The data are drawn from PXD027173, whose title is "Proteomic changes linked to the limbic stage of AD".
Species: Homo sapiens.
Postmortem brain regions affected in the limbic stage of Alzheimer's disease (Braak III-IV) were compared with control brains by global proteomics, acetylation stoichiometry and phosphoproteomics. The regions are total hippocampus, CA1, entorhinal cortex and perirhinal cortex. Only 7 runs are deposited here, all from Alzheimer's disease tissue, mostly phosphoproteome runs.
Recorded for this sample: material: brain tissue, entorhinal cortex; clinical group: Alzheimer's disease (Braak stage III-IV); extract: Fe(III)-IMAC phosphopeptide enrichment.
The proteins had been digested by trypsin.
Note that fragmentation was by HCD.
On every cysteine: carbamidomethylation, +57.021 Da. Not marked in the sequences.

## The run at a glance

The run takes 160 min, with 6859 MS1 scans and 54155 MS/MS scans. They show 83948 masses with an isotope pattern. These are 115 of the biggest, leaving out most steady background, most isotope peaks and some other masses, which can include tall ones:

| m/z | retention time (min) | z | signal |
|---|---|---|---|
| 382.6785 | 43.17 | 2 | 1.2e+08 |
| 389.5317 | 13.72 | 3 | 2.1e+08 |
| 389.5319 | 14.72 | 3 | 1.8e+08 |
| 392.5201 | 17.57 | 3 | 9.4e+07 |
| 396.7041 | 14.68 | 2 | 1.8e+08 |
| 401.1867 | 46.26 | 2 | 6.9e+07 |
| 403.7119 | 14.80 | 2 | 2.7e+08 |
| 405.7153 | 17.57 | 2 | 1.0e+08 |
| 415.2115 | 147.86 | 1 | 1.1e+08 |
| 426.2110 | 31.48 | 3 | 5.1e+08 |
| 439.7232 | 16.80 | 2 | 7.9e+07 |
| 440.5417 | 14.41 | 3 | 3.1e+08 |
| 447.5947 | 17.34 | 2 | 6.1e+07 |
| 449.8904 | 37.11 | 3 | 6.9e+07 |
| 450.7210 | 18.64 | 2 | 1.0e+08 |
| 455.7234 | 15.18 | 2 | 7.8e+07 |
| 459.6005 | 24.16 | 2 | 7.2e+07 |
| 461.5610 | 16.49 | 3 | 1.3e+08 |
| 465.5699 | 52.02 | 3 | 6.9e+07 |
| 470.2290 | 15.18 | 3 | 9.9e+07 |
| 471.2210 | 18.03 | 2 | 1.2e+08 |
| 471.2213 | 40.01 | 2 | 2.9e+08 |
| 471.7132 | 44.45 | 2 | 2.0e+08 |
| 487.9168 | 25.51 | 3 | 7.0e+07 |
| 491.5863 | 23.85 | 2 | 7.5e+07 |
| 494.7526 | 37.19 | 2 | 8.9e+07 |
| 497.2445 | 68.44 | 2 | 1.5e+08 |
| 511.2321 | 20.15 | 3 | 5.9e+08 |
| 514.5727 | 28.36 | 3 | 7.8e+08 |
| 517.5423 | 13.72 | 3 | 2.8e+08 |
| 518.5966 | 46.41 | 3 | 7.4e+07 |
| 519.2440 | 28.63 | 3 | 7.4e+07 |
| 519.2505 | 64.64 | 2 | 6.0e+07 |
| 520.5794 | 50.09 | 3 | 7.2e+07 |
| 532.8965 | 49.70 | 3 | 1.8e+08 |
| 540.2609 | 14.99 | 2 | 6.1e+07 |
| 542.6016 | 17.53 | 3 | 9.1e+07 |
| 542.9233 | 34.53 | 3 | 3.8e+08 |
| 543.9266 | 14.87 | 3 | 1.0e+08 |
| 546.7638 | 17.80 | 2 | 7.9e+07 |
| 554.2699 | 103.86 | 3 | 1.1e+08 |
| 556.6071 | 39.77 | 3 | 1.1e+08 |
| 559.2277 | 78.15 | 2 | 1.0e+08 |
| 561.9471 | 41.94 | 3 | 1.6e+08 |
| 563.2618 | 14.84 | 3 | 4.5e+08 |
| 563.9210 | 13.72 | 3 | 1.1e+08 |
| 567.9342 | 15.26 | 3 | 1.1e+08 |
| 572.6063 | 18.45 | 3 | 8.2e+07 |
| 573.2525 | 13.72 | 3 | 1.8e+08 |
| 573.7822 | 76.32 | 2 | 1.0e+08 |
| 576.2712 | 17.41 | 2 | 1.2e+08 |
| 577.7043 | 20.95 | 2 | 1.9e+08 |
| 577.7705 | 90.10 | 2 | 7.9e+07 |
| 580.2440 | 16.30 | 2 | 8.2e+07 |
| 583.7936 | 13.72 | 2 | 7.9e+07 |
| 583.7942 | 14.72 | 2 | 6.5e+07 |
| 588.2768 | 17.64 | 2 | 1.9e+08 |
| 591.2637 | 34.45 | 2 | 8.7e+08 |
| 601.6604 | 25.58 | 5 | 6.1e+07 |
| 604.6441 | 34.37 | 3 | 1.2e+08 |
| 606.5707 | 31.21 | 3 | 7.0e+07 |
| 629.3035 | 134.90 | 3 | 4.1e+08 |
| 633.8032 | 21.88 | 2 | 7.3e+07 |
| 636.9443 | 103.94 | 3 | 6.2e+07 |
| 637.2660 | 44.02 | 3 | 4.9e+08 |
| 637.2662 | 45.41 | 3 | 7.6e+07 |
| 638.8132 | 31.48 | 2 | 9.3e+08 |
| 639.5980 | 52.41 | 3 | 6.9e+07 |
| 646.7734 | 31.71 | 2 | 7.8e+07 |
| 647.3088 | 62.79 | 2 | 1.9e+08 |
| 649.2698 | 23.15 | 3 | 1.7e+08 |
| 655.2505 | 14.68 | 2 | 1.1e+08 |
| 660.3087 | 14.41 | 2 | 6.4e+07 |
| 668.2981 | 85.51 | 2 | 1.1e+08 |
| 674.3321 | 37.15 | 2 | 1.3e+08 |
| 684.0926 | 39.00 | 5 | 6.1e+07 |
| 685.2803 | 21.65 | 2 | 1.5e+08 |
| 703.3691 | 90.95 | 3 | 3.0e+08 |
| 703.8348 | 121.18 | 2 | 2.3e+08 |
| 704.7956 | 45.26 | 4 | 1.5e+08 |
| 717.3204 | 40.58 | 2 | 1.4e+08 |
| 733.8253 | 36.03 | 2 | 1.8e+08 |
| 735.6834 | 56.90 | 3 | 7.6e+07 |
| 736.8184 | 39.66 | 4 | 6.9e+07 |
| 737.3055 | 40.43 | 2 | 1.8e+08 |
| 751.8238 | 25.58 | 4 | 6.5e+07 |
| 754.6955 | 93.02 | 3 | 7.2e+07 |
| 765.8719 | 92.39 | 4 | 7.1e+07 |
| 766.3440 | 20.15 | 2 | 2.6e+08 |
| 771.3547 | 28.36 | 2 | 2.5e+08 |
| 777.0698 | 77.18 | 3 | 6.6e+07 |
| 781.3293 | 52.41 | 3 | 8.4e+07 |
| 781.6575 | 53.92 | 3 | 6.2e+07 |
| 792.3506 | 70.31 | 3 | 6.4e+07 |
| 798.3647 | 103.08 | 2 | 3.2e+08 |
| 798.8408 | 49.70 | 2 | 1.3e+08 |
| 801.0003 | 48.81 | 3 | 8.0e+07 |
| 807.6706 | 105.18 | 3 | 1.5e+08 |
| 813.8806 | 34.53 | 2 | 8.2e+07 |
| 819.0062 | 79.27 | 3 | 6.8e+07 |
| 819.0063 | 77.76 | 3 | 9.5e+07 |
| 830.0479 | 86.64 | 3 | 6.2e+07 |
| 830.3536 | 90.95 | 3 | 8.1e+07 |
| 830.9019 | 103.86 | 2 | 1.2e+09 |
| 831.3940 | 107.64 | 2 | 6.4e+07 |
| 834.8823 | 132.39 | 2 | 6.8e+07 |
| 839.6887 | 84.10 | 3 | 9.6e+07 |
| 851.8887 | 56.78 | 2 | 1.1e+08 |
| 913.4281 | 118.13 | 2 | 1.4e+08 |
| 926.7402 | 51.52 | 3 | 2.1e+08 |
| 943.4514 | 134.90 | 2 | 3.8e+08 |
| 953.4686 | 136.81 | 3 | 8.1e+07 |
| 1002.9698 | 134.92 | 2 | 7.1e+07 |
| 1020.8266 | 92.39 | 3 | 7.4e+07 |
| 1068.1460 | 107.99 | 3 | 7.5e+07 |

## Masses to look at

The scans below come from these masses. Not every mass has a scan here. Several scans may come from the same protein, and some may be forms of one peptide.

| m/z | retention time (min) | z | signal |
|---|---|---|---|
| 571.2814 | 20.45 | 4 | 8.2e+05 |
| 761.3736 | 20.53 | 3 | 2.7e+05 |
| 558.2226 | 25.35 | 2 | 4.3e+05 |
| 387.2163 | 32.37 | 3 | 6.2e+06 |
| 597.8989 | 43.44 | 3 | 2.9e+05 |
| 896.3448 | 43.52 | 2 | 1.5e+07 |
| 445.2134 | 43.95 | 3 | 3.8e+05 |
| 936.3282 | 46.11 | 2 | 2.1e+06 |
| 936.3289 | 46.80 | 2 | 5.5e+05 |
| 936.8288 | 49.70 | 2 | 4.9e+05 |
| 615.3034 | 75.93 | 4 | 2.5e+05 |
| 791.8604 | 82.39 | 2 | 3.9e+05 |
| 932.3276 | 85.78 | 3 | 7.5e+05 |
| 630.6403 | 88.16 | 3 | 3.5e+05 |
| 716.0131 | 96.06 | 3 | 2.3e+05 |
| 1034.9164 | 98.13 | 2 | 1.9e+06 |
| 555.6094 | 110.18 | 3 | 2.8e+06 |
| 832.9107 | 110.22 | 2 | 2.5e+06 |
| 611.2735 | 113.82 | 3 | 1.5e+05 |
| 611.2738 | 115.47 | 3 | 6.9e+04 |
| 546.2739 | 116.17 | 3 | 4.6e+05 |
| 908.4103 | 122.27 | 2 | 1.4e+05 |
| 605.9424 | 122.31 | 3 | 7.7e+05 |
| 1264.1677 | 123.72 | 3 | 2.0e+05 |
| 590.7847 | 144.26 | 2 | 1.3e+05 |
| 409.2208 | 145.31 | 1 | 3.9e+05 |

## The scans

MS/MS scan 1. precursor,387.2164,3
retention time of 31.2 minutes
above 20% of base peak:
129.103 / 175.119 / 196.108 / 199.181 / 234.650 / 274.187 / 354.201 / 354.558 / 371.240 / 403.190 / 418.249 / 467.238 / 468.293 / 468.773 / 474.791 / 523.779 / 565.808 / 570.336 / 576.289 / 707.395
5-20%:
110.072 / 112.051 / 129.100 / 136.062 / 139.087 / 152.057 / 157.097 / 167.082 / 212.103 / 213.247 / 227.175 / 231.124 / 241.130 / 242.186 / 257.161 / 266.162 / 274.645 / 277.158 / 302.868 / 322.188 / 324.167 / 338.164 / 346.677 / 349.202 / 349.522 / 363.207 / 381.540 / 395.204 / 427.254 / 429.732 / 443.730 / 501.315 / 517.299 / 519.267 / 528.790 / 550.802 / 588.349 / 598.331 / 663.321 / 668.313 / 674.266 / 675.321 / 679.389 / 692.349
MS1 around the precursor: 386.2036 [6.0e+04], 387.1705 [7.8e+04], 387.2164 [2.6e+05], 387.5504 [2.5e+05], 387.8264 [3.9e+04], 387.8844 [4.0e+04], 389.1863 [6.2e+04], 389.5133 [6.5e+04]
Ion assignments: 175.119: y1 +R, 274.187: y2 +V, 501.315: y4 +NI, 668.313: y5 +S[Phospho], 403.190: y6^2+ +H, 467.238: y7^2+ +K, 523.779: y8^2+ +L, 349.522: y8^3+, 227.175: b2 +LL, 443.730: b7^2+, 257.161: y2-NH3, 570.336: y5-H3PO4, 707.395: y6-H3PO4, 354.201: y6-H3PO4^2+, 418.249: y7-H3PO4^2+, 474.791: y8-H3PO4^2+, 199.181: a2, 354.558: precursor-H3PO4^3+, 381.540: precursor-NH3^3+, 242.186: int. LK, 266.162: int. KH, 110.072: imm H
Suggested sequence: LLKHS[Phospho]NIVR
Posterior probability: 99%
Competing matches: -
From: Calcium/calmodulin-dependent protein kinase type II subunit beta (CAMK2B, Q13554)

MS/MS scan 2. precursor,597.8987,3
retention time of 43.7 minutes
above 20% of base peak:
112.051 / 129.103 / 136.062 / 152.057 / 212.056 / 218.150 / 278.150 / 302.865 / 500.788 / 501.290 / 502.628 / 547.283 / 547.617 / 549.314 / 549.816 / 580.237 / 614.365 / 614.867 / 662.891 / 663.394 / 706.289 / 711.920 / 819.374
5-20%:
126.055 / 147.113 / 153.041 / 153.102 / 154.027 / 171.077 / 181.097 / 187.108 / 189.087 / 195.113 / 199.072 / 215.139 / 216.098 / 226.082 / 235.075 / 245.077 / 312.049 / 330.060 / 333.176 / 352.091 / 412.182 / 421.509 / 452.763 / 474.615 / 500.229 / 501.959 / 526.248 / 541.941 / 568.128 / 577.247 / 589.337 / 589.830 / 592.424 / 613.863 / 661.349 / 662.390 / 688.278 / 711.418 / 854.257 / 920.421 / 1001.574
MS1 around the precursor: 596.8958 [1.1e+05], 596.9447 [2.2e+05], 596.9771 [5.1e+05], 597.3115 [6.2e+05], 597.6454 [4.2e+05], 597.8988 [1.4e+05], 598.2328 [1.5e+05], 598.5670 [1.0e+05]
Ion assignments: 147.113: y1 +K, 218.150: y2 +A, 333.176: y3 +D, 577.247: y5 +DE, 706.289: y6 +E, 819.374: y7 +I, 920.421: y8 +T, 129.103: y1-H2O, 688.278: y6-H2O, 199.072: b2-H3PO4, 568.128: b5-H2O, 854.257: b8-H2O
Suggested sequence: ES[Phospho]SDSANTTIEDEDAK
Posterior probability: 35%
Competing matches: ESS[Phospho]DSANTTIEDEDAK, probability 30%; ESSDS[Phospho]ANTTIEDEDAK, probability 20%
From: Calcium/calmodulin-dependent protein kinase type II subunit beta (CAMK2B, Q13554)

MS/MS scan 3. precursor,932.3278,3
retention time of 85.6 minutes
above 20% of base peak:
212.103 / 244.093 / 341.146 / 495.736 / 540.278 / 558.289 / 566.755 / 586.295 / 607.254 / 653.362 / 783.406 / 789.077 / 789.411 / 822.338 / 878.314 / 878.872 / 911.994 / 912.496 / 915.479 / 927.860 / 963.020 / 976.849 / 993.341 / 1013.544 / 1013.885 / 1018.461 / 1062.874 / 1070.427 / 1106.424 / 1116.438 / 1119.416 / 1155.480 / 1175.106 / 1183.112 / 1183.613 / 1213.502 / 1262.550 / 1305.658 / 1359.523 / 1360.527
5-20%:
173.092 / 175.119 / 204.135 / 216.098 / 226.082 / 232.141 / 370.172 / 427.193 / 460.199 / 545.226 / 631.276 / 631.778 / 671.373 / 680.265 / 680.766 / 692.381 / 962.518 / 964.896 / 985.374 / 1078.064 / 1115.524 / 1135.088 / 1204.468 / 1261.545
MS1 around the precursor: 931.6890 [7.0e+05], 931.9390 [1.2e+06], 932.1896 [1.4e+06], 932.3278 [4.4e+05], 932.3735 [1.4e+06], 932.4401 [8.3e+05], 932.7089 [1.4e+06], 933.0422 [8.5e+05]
Ion assignments: 175.119: y1 +R, 878.314: y7, 993.341: y8 +D, 1106.424: y9 +L
Suggested sequence: M[Oxidation]ES[Phospho]EGGADDSAEEGDLLDDDDNEDR
Posterior probability: 40%
Competing matches: M[Oxidation]ESEGGADDS[Phospho]AEEGDLLDDDDNEDR, probability 15%; other, probability 45%
From: Heterogeneous nuclear ribonucleoproteins C1/C2 (HNRNPC, P07910), if the peptide is right

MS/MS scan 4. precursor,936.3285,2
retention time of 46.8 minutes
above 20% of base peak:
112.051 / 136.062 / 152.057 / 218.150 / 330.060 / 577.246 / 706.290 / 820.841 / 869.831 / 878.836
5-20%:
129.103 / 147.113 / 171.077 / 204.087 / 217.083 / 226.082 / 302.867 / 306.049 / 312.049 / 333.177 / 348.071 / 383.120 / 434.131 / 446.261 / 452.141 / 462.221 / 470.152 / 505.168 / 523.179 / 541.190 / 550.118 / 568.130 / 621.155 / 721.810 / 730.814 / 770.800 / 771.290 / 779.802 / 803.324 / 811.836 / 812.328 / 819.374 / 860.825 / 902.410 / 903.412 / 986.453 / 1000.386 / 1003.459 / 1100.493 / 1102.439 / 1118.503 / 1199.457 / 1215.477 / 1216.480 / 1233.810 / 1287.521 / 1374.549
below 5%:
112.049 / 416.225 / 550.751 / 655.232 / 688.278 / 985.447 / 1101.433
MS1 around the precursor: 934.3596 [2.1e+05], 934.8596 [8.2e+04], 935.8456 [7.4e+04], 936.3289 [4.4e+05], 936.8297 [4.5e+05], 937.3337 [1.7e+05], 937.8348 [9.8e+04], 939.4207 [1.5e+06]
Ion assignments: 147.113: y1 +K, 218.150: y2 +A, 333.177: y3 +D, 462.221: y4 +E, 577.246: y5 +D, 706.290: y6 +E, 819.374: y7 +I, 1000.386: y8 +T[Phospho], 1101.433: y9 +T, 1215.477: y10 +N, 217.083: b2 +ES, 129.103: y1-H2O, 688.278: y6-H2O, 902.410: y8-H3PO4, 1003.459: y9-H3PO4, 568.130: b5-H2O
Suggested sequence: ESS[Phospho]DSANTT[Phospho]IEDEDAK
Posterior probability: 50%
Competing matches: ESSDS[Phospho]ANTT[Phospho]IEDEDAK, probability 35%; ES[Phospho]SDSANTT[Phospho]IEDEDAK, probability 5%
From: Calcium/calmodulin-dependent protein kinase type II subunit beta (CAMK2B, Q13554)

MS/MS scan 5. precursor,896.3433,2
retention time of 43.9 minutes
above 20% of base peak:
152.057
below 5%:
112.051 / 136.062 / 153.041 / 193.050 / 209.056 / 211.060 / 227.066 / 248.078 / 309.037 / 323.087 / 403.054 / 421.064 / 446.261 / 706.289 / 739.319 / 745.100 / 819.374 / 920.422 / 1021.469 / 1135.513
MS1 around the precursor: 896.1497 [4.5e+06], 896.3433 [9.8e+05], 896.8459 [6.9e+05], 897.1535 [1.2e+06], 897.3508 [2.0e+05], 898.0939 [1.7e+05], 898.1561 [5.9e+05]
Ion assignments: 706.289: y6, 819.374: y7 +I, 920.422: y8 +T, 1021.469: y9 +T, 1135.513: y10 +N, 739.319: y14-H3PO4^2+
Suggested sequence: ESSDS[Phospho]ANTTIEDEDAK
Posterior probability: 50%
Competing matches: ESS[Phospho]DSANTTIEDEDAK, probability 35%; ES[Phospho]SDSANTTIEDEDAK, probability 5%
From: Calcium/calmodulin-dependent protein kinase type II subunit beta (CAMK2B, Q13554)

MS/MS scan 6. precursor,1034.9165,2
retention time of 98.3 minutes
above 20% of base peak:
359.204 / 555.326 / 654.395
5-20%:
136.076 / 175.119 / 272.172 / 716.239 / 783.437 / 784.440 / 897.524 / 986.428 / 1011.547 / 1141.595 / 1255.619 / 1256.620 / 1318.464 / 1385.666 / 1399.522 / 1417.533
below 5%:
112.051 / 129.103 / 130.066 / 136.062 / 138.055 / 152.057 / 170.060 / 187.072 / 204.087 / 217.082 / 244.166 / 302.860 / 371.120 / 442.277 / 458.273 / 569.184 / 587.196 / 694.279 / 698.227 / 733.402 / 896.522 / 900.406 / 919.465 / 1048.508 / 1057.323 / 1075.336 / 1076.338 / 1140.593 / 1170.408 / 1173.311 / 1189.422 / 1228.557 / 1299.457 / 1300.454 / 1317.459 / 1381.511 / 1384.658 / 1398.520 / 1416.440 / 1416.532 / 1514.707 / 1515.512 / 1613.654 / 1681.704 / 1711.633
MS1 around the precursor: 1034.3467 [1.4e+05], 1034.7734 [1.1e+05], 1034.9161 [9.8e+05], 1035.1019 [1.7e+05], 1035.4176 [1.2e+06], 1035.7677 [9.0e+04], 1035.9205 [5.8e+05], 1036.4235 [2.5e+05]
Ion assignments: 175.119: y1 +R, 359.204: y3 +PS, 458.273: y4 +V, 555.326: y5 +P, 654.395: y6 +V, 783.437: y7 +E, 896.522: y8 +L, 1011.547: y9 +D, 1140.593: y10 +E, 1255.619: y11 +D, 1384.658: y12 +E, 1173.311: b10, 371.120: b4-H2O, 587.196: b6-H3PO4, 716.239: b7-H3PO4, 1075.336: b10-H3PO4, 1317.459: b12-H3PO4, 1416.532: b13-H3PO4, 217.082: int. SE, 1076.338: b10-H3PO4 isotope, 1256.620: y11 isotope, 1318.464: b12-H3PO4 isotope
Suggested sequence: GDSES[Phospho]EEDEDLEVPVPSR
Posterior probability: 75%
Competing matches: GDS[Phospho]ESEEDEDLEVPVPSR, probability 20%
From: cAMP-dependent protein kinase type II-alpha regulatory subunit (PRKAR2A, P13861)

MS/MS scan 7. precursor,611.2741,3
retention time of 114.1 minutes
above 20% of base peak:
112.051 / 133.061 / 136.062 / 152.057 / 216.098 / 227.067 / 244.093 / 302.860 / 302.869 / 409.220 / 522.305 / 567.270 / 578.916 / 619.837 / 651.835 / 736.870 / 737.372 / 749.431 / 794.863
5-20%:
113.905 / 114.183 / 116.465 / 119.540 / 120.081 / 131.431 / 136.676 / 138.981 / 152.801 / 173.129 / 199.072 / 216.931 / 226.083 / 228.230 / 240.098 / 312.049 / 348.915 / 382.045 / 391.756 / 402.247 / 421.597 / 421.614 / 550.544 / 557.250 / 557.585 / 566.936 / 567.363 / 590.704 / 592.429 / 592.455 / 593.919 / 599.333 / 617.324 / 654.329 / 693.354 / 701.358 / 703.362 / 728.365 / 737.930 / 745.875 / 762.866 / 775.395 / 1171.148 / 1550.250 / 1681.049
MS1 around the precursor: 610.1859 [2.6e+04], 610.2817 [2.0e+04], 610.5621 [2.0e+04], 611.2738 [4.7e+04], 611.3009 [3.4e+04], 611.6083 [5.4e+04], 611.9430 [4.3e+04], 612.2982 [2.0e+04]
Ion assignments: 409.220: y3 +FSR, 522.305: y4 +L, 749.431: y6 +NL, 617.324: y10^2+, 794.863: y13^2+ +STS[Phospho], 244.093: b2 +DQ, 651.835: y11-H3PO4^2+, 745.875: y13-H3PO4^2+, 762.866: y13-CH4SO^2+, 226.083: b2-H2O, 227.067: b2-NH3, 590.704: b10-NH3^2+, 216.098: a2, 120.081: imm F
Suggested sequence: DQSTS[Phospho]M[Oxidation]SHINLLFSR
Posterior probability: 80%
Competing matches: DQSTSM[Oxidation]S[Phospho]HINLLFSR, probability 5%; other, probability 15%
From: Protein FAM171A1 (FAM171A1, Q5VUB5)

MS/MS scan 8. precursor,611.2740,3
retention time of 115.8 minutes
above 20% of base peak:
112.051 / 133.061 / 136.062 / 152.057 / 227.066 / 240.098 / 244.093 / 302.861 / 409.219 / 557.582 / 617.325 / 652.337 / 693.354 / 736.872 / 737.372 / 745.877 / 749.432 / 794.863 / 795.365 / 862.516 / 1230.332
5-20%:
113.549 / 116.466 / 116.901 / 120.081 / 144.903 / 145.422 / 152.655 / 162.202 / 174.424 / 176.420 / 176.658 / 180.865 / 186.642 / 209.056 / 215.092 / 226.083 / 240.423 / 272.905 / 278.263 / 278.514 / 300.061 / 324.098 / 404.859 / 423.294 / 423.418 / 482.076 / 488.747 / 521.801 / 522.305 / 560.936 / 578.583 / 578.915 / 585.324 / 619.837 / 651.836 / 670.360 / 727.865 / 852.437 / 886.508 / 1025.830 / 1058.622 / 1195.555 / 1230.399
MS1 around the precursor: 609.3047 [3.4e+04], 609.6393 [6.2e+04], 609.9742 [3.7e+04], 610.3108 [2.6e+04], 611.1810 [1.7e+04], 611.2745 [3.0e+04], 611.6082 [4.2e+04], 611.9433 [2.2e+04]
Ion assignments: 409.219: y3 +FSR, 522.305: y4 +L, 749.432: y6 +NL, 862.516: y7 +I, 617.325: y10^2+ +M[Oxidation]SH, 794.863: y13^2+ +STS[Phospho], 244.093: b2 +DQ, 585.324: y10-CH4SO^2+, 651.836: y11-H3PO4^2+, 745.877: y13-H3PO4^2+, 226.083: b2-H2O, 227.066: b2-NH3, 120.081: imm F, 652.337: y11-H3PO4^2+ isotope
Suggested sequence: DQSTS[Phospho]M[Oxidation]SHINLLFSR
Posterior probability: 85%
Competing matches: DQSTSM[Oxidation]S[Phospho]HINLLFSR, probability 5%
From: Protein FAM171A1 (FAM171A1, Q5VUB5)

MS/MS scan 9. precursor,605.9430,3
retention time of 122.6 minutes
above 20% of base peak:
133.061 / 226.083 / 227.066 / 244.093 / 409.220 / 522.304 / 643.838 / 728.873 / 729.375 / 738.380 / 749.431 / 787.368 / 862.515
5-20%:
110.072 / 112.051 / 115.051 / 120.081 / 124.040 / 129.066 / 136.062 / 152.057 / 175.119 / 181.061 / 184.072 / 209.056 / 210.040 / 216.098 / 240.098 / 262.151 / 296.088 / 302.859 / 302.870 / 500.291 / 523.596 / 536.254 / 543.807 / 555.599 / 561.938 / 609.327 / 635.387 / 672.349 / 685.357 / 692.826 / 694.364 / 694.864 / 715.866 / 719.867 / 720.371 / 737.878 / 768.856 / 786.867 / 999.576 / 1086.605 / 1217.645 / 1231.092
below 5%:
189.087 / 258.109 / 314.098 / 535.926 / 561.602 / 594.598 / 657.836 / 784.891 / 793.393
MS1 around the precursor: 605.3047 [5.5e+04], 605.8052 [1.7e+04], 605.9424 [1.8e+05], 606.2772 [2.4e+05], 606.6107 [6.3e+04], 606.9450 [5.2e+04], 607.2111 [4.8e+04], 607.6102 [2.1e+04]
Compared with scan 8, the neutral mass is about 15.99 Da lighter. Recurring here: that scan's b2, y3, y4, y6 and y7. Moved by the same mass, divided by the ion's charge: that scan's y10^2+ to 609.327, y13^2+ to 786.867.
Ion assignments: 175.119: y1 +R, 262.151: y2 +S, 409.220: y3 +F, 522.304: y4 +L, 635.387: y5 +L, 749.431: y6 +N, 862.515: y7 +I, 999.576: y8 +H, 500.291: y8^2+, 1086.605: y9 +S, 543.807: y9^2+, 1217.645: y10 +M, 609.327: y10^2+, 692.826: y11^2+ +S[Phospho], 786.867: y13^2+ +ST, 244.093: b2 +DQ, 643.838: y11-H3PO4^2+, 694.364: y12-H3PO4^2+, 737.878: y13-H3PO4^2+, 226.083: b2-H2O, 227.066: b2-NH3, 314.098: b3-NH3, 216.098: a2, 189.087: int. ST, 110.072: imm H, 120.081: imm F, 694.864: y12-H3PO4^2+ isotope, 738.380: y13-H3PO4^2+ isotope
Suggested sequence: DQSTS[Phospho]MSHINLLFSR
Posterior probability: 99%
Competing matches: -
From: Protein FAM171A1 (FAM171A1, Q5VUB5)

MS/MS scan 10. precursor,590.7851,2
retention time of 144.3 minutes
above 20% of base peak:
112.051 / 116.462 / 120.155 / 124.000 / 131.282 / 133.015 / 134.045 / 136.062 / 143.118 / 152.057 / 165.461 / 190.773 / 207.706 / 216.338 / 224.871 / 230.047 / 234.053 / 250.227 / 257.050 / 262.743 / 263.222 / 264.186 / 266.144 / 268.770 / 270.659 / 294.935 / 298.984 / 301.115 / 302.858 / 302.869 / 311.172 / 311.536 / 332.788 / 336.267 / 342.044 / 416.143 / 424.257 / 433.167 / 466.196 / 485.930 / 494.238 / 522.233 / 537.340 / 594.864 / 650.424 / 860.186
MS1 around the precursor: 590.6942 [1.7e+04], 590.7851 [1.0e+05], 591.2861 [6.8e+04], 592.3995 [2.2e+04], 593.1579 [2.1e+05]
Ion assignments: 134.045: y1 +D, 433.167: y4 +NQG, 522.233: b5, 301.115: y3-H2O, 416.143: y4-NH3, 311.172: b4-H3PO4, 424.257: b5-H3PO4, 537.340: b6-H3PO4, 650.424: b7-H3PO4, 143.118: a2, 494.238: a5
Suggested sequence: GIS[Phospho]ALLLNQGD
Posterior probability: 99%
Competing matches: -
From: Sodium/calcium exchanger 2 (SLC8A2, Q9UPR5)

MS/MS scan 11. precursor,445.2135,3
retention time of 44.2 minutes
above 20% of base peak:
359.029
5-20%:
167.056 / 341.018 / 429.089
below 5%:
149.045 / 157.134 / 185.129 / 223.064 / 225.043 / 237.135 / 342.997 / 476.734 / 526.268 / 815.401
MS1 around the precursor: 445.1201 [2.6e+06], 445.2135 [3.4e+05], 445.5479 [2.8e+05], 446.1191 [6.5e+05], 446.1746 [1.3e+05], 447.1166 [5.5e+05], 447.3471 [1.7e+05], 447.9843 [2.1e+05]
Ion assignments: 185.129: b2 +AL, 815.401: y7-H3PO4, 476.734: y8-H3PO4^2+, 526.268: y9-H3PO4^2+, 157.134: a2
Suggested sequence: ALVHQLS[Phospho]NESR
Posterior probability: 50%
Competing matches: ALVHQLSNES[Phospho]R, probability 40%
From: Oxysterol-binding protein-related protein 3 (OSBPL3, Q9H4L5)

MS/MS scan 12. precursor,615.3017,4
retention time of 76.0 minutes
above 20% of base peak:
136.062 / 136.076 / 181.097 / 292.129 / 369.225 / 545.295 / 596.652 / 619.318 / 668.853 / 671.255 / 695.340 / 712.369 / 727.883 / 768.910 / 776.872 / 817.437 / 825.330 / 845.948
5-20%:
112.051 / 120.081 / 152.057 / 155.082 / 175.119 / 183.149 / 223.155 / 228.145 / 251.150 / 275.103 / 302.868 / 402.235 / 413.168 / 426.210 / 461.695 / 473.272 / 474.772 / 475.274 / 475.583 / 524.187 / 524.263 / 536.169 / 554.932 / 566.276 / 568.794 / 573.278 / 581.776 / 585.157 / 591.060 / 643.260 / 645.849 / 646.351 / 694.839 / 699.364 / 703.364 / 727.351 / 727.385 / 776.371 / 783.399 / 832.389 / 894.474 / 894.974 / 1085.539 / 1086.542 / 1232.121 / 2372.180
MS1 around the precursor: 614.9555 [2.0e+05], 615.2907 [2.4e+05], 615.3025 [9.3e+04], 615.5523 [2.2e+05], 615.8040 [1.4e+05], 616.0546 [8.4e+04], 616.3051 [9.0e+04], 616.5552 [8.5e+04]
Ion assignments: 402.235: y4, 473.272: y5 +A, 699.364: y7 +PE, 568.794: y11^2+, 619.318: y12^2+ +T, 668.853: y13^2+ +V, 712.369: y14^2+ +S, 768.910: y15^2+ +L, 817.437: y16^2+ +P, 545.295: y16^3+, 845.948: y17^2+ +G, 894.474: y18^2+ +P, 596.652: y18^3+, 228.145: b2 +RA, 524.187: b4 +S[Phospho]E, 671.255: b5 +F, 825.330: b7 +PG, 413.168: b7^2+, 461.695: b8^2+ +P, 703.364: y14-H2O^2+, 426.210: b4-H3PO4, 573.278: b5-H3PO4, 727.351: b7-H3PO4, 643.260: a5, 155.082: int. PG, 120.081: imm F, 894.974: y18^2+ isotope
Suggested sequence: RAS[Phospho]EFPGPLSVTSHGRPEAPGTK
Posterior probability: 99%
Competing matches: -
From: Protein FAM171A1 (FAM171A1, Q5VUB5)

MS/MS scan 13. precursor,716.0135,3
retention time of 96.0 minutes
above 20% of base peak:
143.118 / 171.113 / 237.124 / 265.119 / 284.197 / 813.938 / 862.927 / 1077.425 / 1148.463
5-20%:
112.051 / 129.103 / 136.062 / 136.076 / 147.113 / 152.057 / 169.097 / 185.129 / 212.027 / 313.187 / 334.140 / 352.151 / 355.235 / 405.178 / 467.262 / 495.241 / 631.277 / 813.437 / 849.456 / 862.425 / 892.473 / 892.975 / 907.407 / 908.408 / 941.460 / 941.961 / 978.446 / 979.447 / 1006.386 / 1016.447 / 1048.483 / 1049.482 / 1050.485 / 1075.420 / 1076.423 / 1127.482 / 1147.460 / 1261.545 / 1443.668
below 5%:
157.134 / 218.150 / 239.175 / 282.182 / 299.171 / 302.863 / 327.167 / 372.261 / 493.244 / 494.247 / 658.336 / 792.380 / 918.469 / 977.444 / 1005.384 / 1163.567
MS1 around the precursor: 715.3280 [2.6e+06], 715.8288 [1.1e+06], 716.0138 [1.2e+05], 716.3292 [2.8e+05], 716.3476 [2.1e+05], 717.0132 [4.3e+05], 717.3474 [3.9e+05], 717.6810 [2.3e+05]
Ion assignments: 147.113: y1 +K, 372.261: y3 +PK, 1016.447: y9, 862.425: y16^2+, 941.460: y18^2+ +SA, 265.119: b2 +TY, 352.151: b3 +S, 129.103: y1-H2O, 355.235: y3-NH3, 918.469: y9-H3PO4, 1127.482: y10-NH3, 813.437: y16-H3PO4^2+, 892.473: y18-H3PO4^2+, 334.140: b3-H2O, 405.178: b4-H2O, 237.124: a2, 282.182: int. PAI, 299.171: int. AIN, 313.187: int. AIQ, 327.167: int. SAPA, 467.262: int. PAINA, 136.076: imm Y, 862.927: y16^2+ isotope, 892.975: y18-H3PO4^2+ isotope
Suggested sequence: TYSAPAINAIQGGSFES[Phospho]PKK
Posterior probability: 75%
Competing matches: TYSAPAINAIQGGS[Phospho]FESPKK, probability 15%
From: Oxysterol-binding protein-related protein 3 (OSBPL3, Q9H4L5)

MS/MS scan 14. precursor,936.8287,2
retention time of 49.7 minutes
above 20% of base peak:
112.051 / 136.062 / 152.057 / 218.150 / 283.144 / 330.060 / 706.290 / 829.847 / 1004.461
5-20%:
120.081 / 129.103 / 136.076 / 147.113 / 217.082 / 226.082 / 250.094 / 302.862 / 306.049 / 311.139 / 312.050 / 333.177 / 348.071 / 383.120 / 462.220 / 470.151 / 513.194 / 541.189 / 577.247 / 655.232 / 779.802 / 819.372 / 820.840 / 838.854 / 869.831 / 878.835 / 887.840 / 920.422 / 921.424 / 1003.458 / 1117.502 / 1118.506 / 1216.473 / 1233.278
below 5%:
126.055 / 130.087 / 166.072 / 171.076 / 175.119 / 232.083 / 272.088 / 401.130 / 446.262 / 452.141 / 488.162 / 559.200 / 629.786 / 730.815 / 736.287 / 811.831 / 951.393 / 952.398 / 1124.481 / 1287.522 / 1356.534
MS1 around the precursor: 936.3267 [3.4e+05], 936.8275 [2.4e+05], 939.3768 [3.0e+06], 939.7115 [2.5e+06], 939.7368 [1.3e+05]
Ion assignments: 147.113: y1 +K, 218.150: y2 +A, 333.177: y3 +D, 462.220: y4 +E, 577.247: y5 +D, 706.290: y6 +E, 819.372: y7 +I, 920.422: y8 +T, 217.082: b2 +ES, 129.103: y1-H2O, 130.087: y1-NH3, 1003.458: y9-H3PO4, 1117.502: y10-H3PO4, 401.130: b4-H2O, 488.162: b5-H3PO4, 559.200: b6-H3PO4, 921.424: y8 isotope, 1004.461: y9-H3PO4 isotope, 1118.506: y10-H3PO4 isotope
Suggested sequence: ESSDS[Phospho]ANT[Phospho]TIEDEDAK at M+1
Posterior probability: 45%
Competing matches: ESS[Phospho]DSANT[Phospho]TIEDEDAK at M+1, probability 45%
From: Calcium/calmodulin-dependent protein kinase type II subunit beta (CAMK2B, Q13554)

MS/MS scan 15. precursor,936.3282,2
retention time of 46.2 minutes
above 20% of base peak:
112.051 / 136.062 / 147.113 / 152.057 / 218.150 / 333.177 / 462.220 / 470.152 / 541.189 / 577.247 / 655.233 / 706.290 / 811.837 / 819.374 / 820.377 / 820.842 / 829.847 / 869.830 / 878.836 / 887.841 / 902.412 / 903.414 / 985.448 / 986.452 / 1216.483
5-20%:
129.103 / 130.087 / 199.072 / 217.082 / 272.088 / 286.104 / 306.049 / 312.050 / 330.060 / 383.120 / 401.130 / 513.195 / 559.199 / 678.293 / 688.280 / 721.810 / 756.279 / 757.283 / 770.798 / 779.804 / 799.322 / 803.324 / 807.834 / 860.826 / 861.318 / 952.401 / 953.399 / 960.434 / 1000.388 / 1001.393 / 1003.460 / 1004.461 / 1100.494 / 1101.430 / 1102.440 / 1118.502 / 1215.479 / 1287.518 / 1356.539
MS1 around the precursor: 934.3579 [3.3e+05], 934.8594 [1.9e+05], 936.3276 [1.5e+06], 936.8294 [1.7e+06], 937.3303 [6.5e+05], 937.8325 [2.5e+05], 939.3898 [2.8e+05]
Ion assignments: 147.113: y1 +K, 218.150: y2 +A, 333.177: y3 +D, 462.220: y4 +E, 577.247: y5 +D, 706.290: y6 +E, 819.374: y7 +I, 1000.388: y8 +T[Phospho], 1101.430: y9 +T, 1215.479: y10 +N, 217.082: b2 +ES, 129.103: y1-H2O, 130.087: y1-NH3, 688.280: y6-H2O, 902.412: y8-H3PO4, 1003.460: y9-H3PO4, 199.072: b2-H2O, 286.104: b3-H2O, 401.130: b4-H2O, 559.199: b6-H3PO4, 903.414: y8-H3PO4 isotope, 1001.393: y8 isotope
Suggested sequence: ESSDS[Phospho]ANTT[Phospho]IEDEDAK
Posterior probability: 50%
Competing matches: ESS[Phospho]DSANTT[Phospho]IEDEDAK, probability 40%
From: Calcium/calmodulin-dependent protein kinase type II subunit beta (CAMK2B, Q13554)

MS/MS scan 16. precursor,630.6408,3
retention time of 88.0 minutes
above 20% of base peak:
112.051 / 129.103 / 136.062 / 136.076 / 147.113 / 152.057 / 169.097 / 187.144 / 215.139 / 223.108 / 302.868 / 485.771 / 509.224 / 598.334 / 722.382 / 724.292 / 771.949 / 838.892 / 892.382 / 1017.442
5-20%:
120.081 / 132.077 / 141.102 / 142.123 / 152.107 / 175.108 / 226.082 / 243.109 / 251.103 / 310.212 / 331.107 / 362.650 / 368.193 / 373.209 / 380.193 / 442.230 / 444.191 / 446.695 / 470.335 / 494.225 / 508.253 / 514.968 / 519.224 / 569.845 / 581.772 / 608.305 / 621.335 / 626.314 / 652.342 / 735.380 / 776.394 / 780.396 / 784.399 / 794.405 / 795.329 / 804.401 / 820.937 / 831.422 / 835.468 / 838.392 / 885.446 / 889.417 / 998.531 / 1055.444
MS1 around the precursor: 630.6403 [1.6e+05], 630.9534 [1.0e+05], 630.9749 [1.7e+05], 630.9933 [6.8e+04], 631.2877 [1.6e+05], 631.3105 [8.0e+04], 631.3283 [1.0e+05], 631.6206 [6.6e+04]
Ion assignments: 147.113: y1 +K, 373.209: y3 +PE, 724.292: y6 +PSS[Phospho], 362.650: y6^2+, 795.329: y7 +A, 892.382: y8 +P, 446.695: y8^2+, 1055.444: y9 +Y, 838.392: y14^2+, 215.139: b2 +LT, 722.382: b6, 835.468: b7 +L, 998.531: b8 +Y, 129.103: y1-H2O, 442.230: y4-H3PO4, 626.314: y6-H3PO4, 794.405: y8-H3PO4, 519.224: y9-H2O^2+, 310.212: b3-H2O, 187.144: a2, 380.193: int. EHL, 508.253: int. IQEH, 136.076: imm Y, 838.892: y14^2+ isotope
Suggested sequence: LTIQEHLYPAPSS[Phospho]PEK
Posterior probability: 95%
Competing matches: -
From: Protein FAM171A1 (FAM171A1, Q5VUB5)

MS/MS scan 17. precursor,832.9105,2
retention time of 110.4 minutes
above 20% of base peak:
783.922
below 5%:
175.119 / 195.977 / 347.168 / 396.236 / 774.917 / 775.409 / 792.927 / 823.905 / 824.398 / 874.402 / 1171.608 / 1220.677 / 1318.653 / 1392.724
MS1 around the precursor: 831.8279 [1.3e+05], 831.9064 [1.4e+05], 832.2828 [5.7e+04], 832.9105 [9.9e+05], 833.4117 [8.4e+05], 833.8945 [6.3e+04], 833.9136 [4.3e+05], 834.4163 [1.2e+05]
Ion assignments: 175.119: y1 +R, 347.168: y3 +GD, 874.402: y8, 1171.608: y11 +ALL, 1318.653: b12, 396.236: b4-H3PO4, 1220.677: b12-H3PO4, 1392.724: b14-H3PO4, 783.922: precursor-H3PO4^2+, 823.905: precursor-H2O^2+, 824.398: precursor-NH3^2+
Suggested sequence: RGIS[Phospho]ALLLNQGDGDR
Posterior probability: 90%
Competing matches: -
From: Sodium/calcium exchanger 2 (SLC8A2, Q9UPR5)

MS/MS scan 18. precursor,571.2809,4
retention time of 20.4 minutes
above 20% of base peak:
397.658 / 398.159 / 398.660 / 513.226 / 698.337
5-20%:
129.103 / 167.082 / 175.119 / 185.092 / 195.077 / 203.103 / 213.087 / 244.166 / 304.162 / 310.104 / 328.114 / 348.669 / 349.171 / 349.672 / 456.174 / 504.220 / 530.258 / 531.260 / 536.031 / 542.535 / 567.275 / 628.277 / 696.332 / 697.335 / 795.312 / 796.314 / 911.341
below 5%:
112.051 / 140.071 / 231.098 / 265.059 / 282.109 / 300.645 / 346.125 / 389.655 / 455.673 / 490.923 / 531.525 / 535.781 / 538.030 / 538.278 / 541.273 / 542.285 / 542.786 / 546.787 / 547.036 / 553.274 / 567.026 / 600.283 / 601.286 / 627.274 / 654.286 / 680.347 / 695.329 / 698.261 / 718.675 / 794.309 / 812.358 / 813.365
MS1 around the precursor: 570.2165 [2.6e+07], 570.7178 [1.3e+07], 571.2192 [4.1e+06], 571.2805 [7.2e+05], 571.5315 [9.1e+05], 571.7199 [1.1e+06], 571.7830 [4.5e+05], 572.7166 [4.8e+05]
Ion assignments: 244.166: y2 +PK, 654.286: y6, 812.358: y8 +SA, 718.675: y21^3+, 490.923: b14^3+, 129.103: y1-H2O, 680.347: y14-H3PO4^2+, 546.787: precursor-H3PO4^4+, 567.026: precursor-NH3^4+, 547.036: precursor-H3PO4^4+ isotope, 567.275: precursor-NH3^4+ isotope
Suggested sequence: KADGVKPQ[Deamidated]TNSTKNSAAAT[Phospho]SPK
Posterior probability: 15%
Competing matches: KADGVKPQTNSTKNSAAATS[Phospho]PK at M+1, probability 15%; KADGVKPQTNSTKN[Deamidated]SAAAT[Phospho]SPK, probability 10%; KADGVKPQTN[Deamidated]STKNSAAAT[Phospho]SPK, probability 5%; other, probability 55%
From: Calcium/calmodulin-dependent protein kinase type II subunit beta (CAMK2B, Q13554), if the peptide is right

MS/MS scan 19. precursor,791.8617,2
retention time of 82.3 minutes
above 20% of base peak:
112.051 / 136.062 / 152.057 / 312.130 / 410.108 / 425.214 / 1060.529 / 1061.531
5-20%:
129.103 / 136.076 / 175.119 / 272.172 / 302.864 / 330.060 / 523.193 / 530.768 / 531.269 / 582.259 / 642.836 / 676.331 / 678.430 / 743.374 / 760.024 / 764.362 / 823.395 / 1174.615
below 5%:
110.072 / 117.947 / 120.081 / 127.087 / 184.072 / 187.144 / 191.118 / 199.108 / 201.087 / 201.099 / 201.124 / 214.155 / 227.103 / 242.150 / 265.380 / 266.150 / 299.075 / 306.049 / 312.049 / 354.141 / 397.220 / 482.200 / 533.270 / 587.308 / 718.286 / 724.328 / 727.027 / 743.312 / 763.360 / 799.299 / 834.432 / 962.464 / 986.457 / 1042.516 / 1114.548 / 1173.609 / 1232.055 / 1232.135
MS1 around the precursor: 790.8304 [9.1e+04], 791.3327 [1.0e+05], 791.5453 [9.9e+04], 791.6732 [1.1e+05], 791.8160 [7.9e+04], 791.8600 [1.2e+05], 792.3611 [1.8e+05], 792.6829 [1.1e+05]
Ion assignments: 175.119: y1 +R, 763.360: y6, 1060.529: y9 +PSL, 530.768: y9^2+, 1173.609: y10 +L, 587.308: y10^2+, 410.108: b4, 523.193: b5 +L, 1042.516: y9-H2O, 184.072: b3-H3PO4, 312.130: b4-H3PO4, 425.214: b5-H3PO4
Suggested sequence: S[Phospho]GGQLPSLQEETTR
Posterior probability: 75%
Competing matches: other, probability 25%
From: Protein FAM171A1 (FAM171A1, Q5VUB5), if the peptide is right

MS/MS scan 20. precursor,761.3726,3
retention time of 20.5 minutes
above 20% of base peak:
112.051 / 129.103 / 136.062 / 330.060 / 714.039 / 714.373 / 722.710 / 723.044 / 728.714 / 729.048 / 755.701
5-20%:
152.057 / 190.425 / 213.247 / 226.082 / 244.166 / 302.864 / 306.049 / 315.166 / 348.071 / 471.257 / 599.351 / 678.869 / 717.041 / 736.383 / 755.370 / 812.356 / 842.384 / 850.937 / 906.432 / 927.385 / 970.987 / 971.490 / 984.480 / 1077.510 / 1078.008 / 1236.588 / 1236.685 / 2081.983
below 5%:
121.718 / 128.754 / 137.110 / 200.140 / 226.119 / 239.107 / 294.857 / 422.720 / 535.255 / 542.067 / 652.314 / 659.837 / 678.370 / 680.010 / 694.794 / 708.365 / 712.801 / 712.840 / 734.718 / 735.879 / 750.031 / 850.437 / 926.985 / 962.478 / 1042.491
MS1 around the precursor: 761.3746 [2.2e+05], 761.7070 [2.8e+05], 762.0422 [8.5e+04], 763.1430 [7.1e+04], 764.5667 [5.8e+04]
Ion assignments: 244.166: y2 +PK, 812.356: y8, 927.385: y9 +N[Deamidated], 842.384: y16^2+, 906.432: y17^2+ +K, 984.480: y19^2+ +GV, 1077.510: y21^2+ +AD, 200.140: b2 +KA, 315.166: b3 +D, 471.257: b5 +GV, 599.351: b6 +K, 678.370: b13^2+, 735.879: b14^2+ +N[Deamidated], 129.103: y1-H2O, 714.373: y8-H3PO4, 970.987: b20-H3PO4^2+, 728.714: precursor-H3PO4^3+, 755.370: precursor-H2O^3+, 755.701: precursor-NH3^3+, 678.869: b13^2+ isotope, 729.048: precursor-H3PO4^3+ isotope, 736.383: b14^2+ isotope, 1078.008: y21^2+ isotope
Suggested sequence: KADGVKPQTNSTKN[Deamidated]S[Phospho]AAATSPK
Posterior probability: 70%
Competing matches: other, probability 30%
From: Calcium/calmodulin-dependent protein kinase type II subunit beta (CAMK2B, Q13554), if the peptide is right

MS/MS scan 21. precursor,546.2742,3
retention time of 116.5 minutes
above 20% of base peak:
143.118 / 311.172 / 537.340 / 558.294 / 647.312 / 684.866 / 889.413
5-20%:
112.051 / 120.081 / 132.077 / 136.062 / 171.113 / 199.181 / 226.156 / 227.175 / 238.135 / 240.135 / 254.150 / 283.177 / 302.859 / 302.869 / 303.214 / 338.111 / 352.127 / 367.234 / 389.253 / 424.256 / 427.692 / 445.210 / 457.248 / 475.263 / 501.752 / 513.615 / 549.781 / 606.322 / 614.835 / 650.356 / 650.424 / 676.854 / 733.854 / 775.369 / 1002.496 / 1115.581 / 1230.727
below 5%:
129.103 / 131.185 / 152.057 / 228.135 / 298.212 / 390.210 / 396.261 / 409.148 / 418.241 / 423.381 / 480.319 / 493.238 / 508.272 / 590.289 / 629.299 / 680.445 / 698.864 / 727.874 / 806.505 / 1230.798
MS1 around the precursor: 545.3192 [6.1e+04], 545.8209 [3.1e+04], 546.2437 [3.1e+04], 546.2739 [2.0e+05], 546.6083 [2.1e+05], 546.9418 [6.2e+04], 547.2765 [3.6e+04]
Ion assignments: 303.214: y2 +RK, 418.241: y3 +D, 475.263: y4 +G, 238.135: y4^2+, 590.289: y5 +D, 647.312: y6 +G, 775.369: y7 +Q, 889.413: y8 +N, 445.210: y8^2+, 1002.496: y9 +L, 501.752: y9^2+, 1115.581: y10 +L, 558.294: y10^2+, 614.835: y11^2+ +L, 650.356: y12^2+ +A, 733.854: y13^2+ +S[Phospho], 171.113: b2 +GI, 338.111: b3 +S[Phospho], 409.148: b4 +A, 129.103: y1-H2O, 457.248: y4-H2O, 629.299: y6-H2O, 493.238: y9-NH3^2+, 549.781: y10-NH3^2+, 606.322: y11-NH3^2+, 684.866: y13-H3PO4^2+, 240.135: b3-H3PO4, 311.172: b4-H3PO4, 424.256: b5-H3PO4, 537.340: b6-H3PO4, 650.424: b7-H3PO4, 143.118: a2, 513.615: precursor-H3PO4^3+, 199.181: int. LL-CO, 227.175: int. LL, 228.135: int. LN, 298.212: int. ALL, 352.127: int. IS[Phospho]A
Suggested sequence: GIS[Phospho]ALLLNQGDGDRK
Posterior probability: 99%
Competing matches: -
From: Sodium/calcium exchanger 2 (SLC8A2, Q9UPR5)

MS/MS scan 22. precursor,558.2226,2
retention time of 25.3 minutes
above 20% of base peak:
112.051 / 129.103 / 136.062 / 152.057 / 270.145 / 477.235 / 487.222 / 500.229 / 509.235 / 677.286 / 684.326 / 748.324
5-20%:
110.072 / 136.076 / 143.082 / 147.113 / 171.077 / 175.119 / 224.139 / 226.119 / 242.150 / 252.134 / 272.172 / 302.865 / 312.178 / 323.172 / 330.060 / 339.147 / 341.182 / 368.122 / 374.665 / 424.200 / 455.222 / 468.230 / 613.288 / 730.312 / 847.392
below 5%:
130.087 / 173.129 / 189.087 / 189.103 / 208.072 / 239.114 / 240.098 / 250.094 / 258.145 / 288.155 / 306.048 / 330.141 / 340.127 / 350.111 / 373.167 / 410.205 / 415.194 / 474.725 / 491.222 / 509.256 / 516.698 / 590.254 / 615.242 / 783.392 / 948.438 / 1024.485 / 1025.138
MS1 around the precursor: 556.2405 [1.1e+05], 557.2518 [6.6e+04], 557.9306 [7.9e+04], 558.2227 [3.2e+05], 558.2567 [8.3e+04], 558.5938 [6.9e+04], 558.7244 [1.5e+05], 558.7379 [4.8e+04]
Ion assignments: 175.119: y1 +R, 312.178: y2 +H, 590.254: y4 +M[Oxidation]M, 677.286: y5 +S, 339.147: y5^2+, 748.324: y6 +A, 374.665: y6^2+, 847.392: y7 +V, 424.200: y7^2+, 948.438: y8 +T, 474.725: y8^2+, 368.122: b3 +S[Phospho]TV, 613.288: y5-CH4SO, 330.141: y5-H2O^2+, 684.326: y6-CH4SO, 730.312: y6-H2O, 783.392: y7-CH4SO, 415.194: y7-H2O^2+, 171.077: b2-H3PO4, 270.145: b3-H3PO4, 350.111: b3-H2O, 341.182: b4-H3PO4, 340.127: a3, 509.235: precursor-H3PO4^2+, 258.145: int. VAS, 110.072: imm H
Suggested sequence: S[Phospho]TVASM[Oxidation]MHR
Posterior probability: 55%
Competing matches: S[Phospho]TVASMM[Oxidation]HR, probability 40%
From: Calcium/calmodulin-dependent protein kinase type II subunit beta (CAMK2B, Q13554) (or a close relative)

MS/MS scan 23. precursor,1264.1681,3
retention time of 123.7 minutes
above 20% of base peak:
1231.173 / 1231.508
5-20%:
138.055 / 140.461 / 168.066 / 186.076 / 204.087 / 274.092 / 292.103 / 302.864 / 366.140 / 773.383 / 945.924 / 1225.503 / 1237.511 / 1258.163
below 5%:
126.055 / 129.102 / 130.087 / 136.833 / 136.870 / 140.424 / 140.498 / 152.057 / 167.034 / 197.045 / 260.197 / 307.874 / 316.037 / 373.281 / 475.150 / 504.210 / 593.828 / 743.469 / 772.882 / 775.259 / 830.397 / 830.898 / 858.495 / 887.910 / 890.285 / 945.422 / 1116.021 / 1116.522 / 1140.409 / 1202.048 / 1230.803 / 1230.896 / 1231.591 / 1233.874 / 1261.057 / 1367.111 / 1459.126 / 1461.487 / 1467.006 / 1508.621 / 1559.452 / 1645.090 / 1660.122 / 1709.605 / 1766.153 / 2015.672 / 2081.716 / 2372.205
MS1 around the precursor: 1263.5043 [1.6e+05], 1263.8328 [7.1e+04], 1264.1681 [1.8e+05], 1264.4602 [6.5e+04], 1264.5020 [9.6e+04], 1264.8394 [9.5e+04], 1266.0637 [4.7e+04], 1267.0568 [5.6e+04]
Ion assignments: 260.197: y2 +IK, 373.281: y3 +L, 743.469: y6 +QLE, 858.495: y7 +D, 593.828: y10^2+ +RGD, 772.882: y13^2+ +NED, 830.397: y14^2+ +D, 887.910: y15^2+ +D, 945.422: y16^2+ +D, 1116.021: y19^2+ +LLD, 1202.048: y21^2+ +GD, 1467.006: b27^2+, 1645.090: b30^2+ +DQL, 1709.605: b31^2+ +E, 1766.153: b32^2+ +L, 129.102: y1-H2O, 130.087: y1-NH3, 1459.126: y26-NH3^2+, 1231.508: precursor-H3PO4^3+, 1258.163: precursor-H2O^3+, 773.383: y13^2+ isotope, 830.898: y14^2+ isotope, 945.924: y16^2+ isotope, 1116.522: y19^2+ isotope
Suggested sequence: MES[Phospho]EGGADDSAEEGDLLDDDDNEDRGDDQLELIK
Posterior probability: 50%
Competing matches: MESEGGADDS[Phospho]AEEGDLLDDDDNEDRGDDQLELIK, probability 40%
From: Heterogeneous nuclear ribonucleoproteins C1/C2 (HNRNPC, P07910)

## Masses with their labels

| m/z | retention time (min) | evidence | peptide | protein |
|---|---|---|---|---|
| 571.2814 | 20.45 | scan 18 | KADGVKPQ[Deamidated]TNSTKNSAAAT[Phospho]SPK (only a guess) | CAMK2B, if the peptide is right |
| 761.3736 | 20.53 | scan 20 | KADGVKPQTNSTKN[Deamidated]S[Phospho]AAATSPK (uncertain) | CAMK2B, if the peptide is right |
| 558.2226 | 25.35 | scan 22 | S[Phospho]TVASM[Oxidation]MHR (site uncertain) | CAMK2B (or a close relative) |
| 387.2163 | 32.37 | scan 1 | LLKHS[Phospho]NIVR | CAMK2B |
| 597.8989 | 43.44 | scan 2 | ES[Phospho]SDSANTTIEDEDAK (site uncertain) | CAMK2B |
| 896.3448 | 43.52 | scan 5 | ESSDS[Phospho]ANTTIEDEDAK (site uncertain) | CAMK2B |
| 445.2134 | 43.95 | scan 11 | ALVHQLS[Phospho]NESR (site uncertain) | OSBPL3 |
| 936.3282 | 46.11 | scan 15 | ESSDS[Phospho]ANTT[Phospho]IEDEDAK (site uncertain) | CAMK2B |
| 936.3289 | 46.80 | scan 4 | ESS[Phospho]DSANTT[Phospho]IEDEDAK (site uncertain) | CAMK2B |
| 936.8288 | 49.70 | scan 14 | ESSDS[Phospho]ANT[Phospho]TIEDEDAK at M+1 (site uncertain) | CAMK2B |
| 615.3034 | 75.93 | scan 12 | RAS[Phospho]EFPGPLSVTSHGRPEAPGTK | FAM171A1 |
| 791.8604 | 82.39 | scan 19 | S[Phospho]GGQLPSLQEETTR (uncertain) | FAM171A1, if the peptide is right |
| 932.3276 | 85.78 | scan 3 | M[Oxidation]ES[Phospho]EGGADDSAEEGDLLDDDDNEDR (only a guess) | HNRNPC, if the peptide is right |
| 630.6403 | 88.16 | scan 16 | LTIQEHLYPAPSS[Phospho]PEK | FAM171A1 |
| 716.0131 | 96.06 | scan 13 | TYSAPAINAIQGGSFES[Phospho]PKK (site uncertain) | OSBPL3 |
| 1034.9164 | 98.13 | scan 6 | GDSES[Phospho]EEDEDLEVPVPSR (site uncertain) | PRKAR2A |
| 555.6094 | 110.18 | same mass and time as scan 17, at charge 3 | RGIS[Phospho]ALLLNQGDGDR | SLC8A2 |
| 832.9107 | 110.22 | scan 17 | RGIS[Phospho]ALLLNQGDGDR | SLC8A2 |
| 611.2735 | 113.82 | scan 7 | DQSTS[Phospho]M[Oxidation]SHINLLFSR (site uncertain) | FAM171A1 |
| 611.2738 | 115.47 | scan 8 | DQSTS[Phospho]M[Oxidation]SHINLLFSR (site uncertain) | FAM171A1 |
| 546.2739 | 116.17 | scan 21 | GIS[Phospho]ALLLNQGDGDRK | SLC8A2 |
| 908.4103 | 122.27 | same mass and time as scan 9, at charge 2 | DQSTS[Phospho]MSHINLLFSR | FAM171A1 |
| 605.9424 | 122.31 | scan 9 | DQSTS[Phospho]MSHINLLFSR | FAM171A1 |
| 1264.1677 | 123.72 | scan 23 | MES[Phospho]EGGADDSAEEGDLLDDDDNEDRGDDQLELIK (site uncertain) | HNRNPC |
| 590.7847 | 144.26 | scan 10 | GIS[Phospho]ALLLNQGD | SLC8A2 |
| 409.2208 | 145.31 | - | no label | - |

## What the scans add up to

- Scans 1, 2, 4, 5, 14, 15 and 22: 3 peptides of Calcium/calmodulin-dependent protein kinase type II subunit beta (CAMK2B, Q13554). These scans cover residues 67-75, 276-284 and 393-408 of its 666 residues. 1 of the peptides could also come from a close relative. Scans 18 and 20 may belong here too.
- Scans 7, 8, 9, 12 and 16: 3 peptides of Protein FAM171A1 (FAM171A1, Q5VUB5). These scans cover residues 354-391 and 513-528 of its 890 residues. Scan 19 may belong here too.
- Scans 10, 17 and 21: 3 peptides of Sodium/calcium exchanger 2 (SLC8A2, Q9UPR5). These scans cover residues 619-634 of its 921 residues.
- Scans 11 and 13: 2 peptides of Oxysterol-binding protein-related protein 3 (OSBPL3, Q9H4L5). These scans cover residues 249-268 and 431-441 of its 887 residues.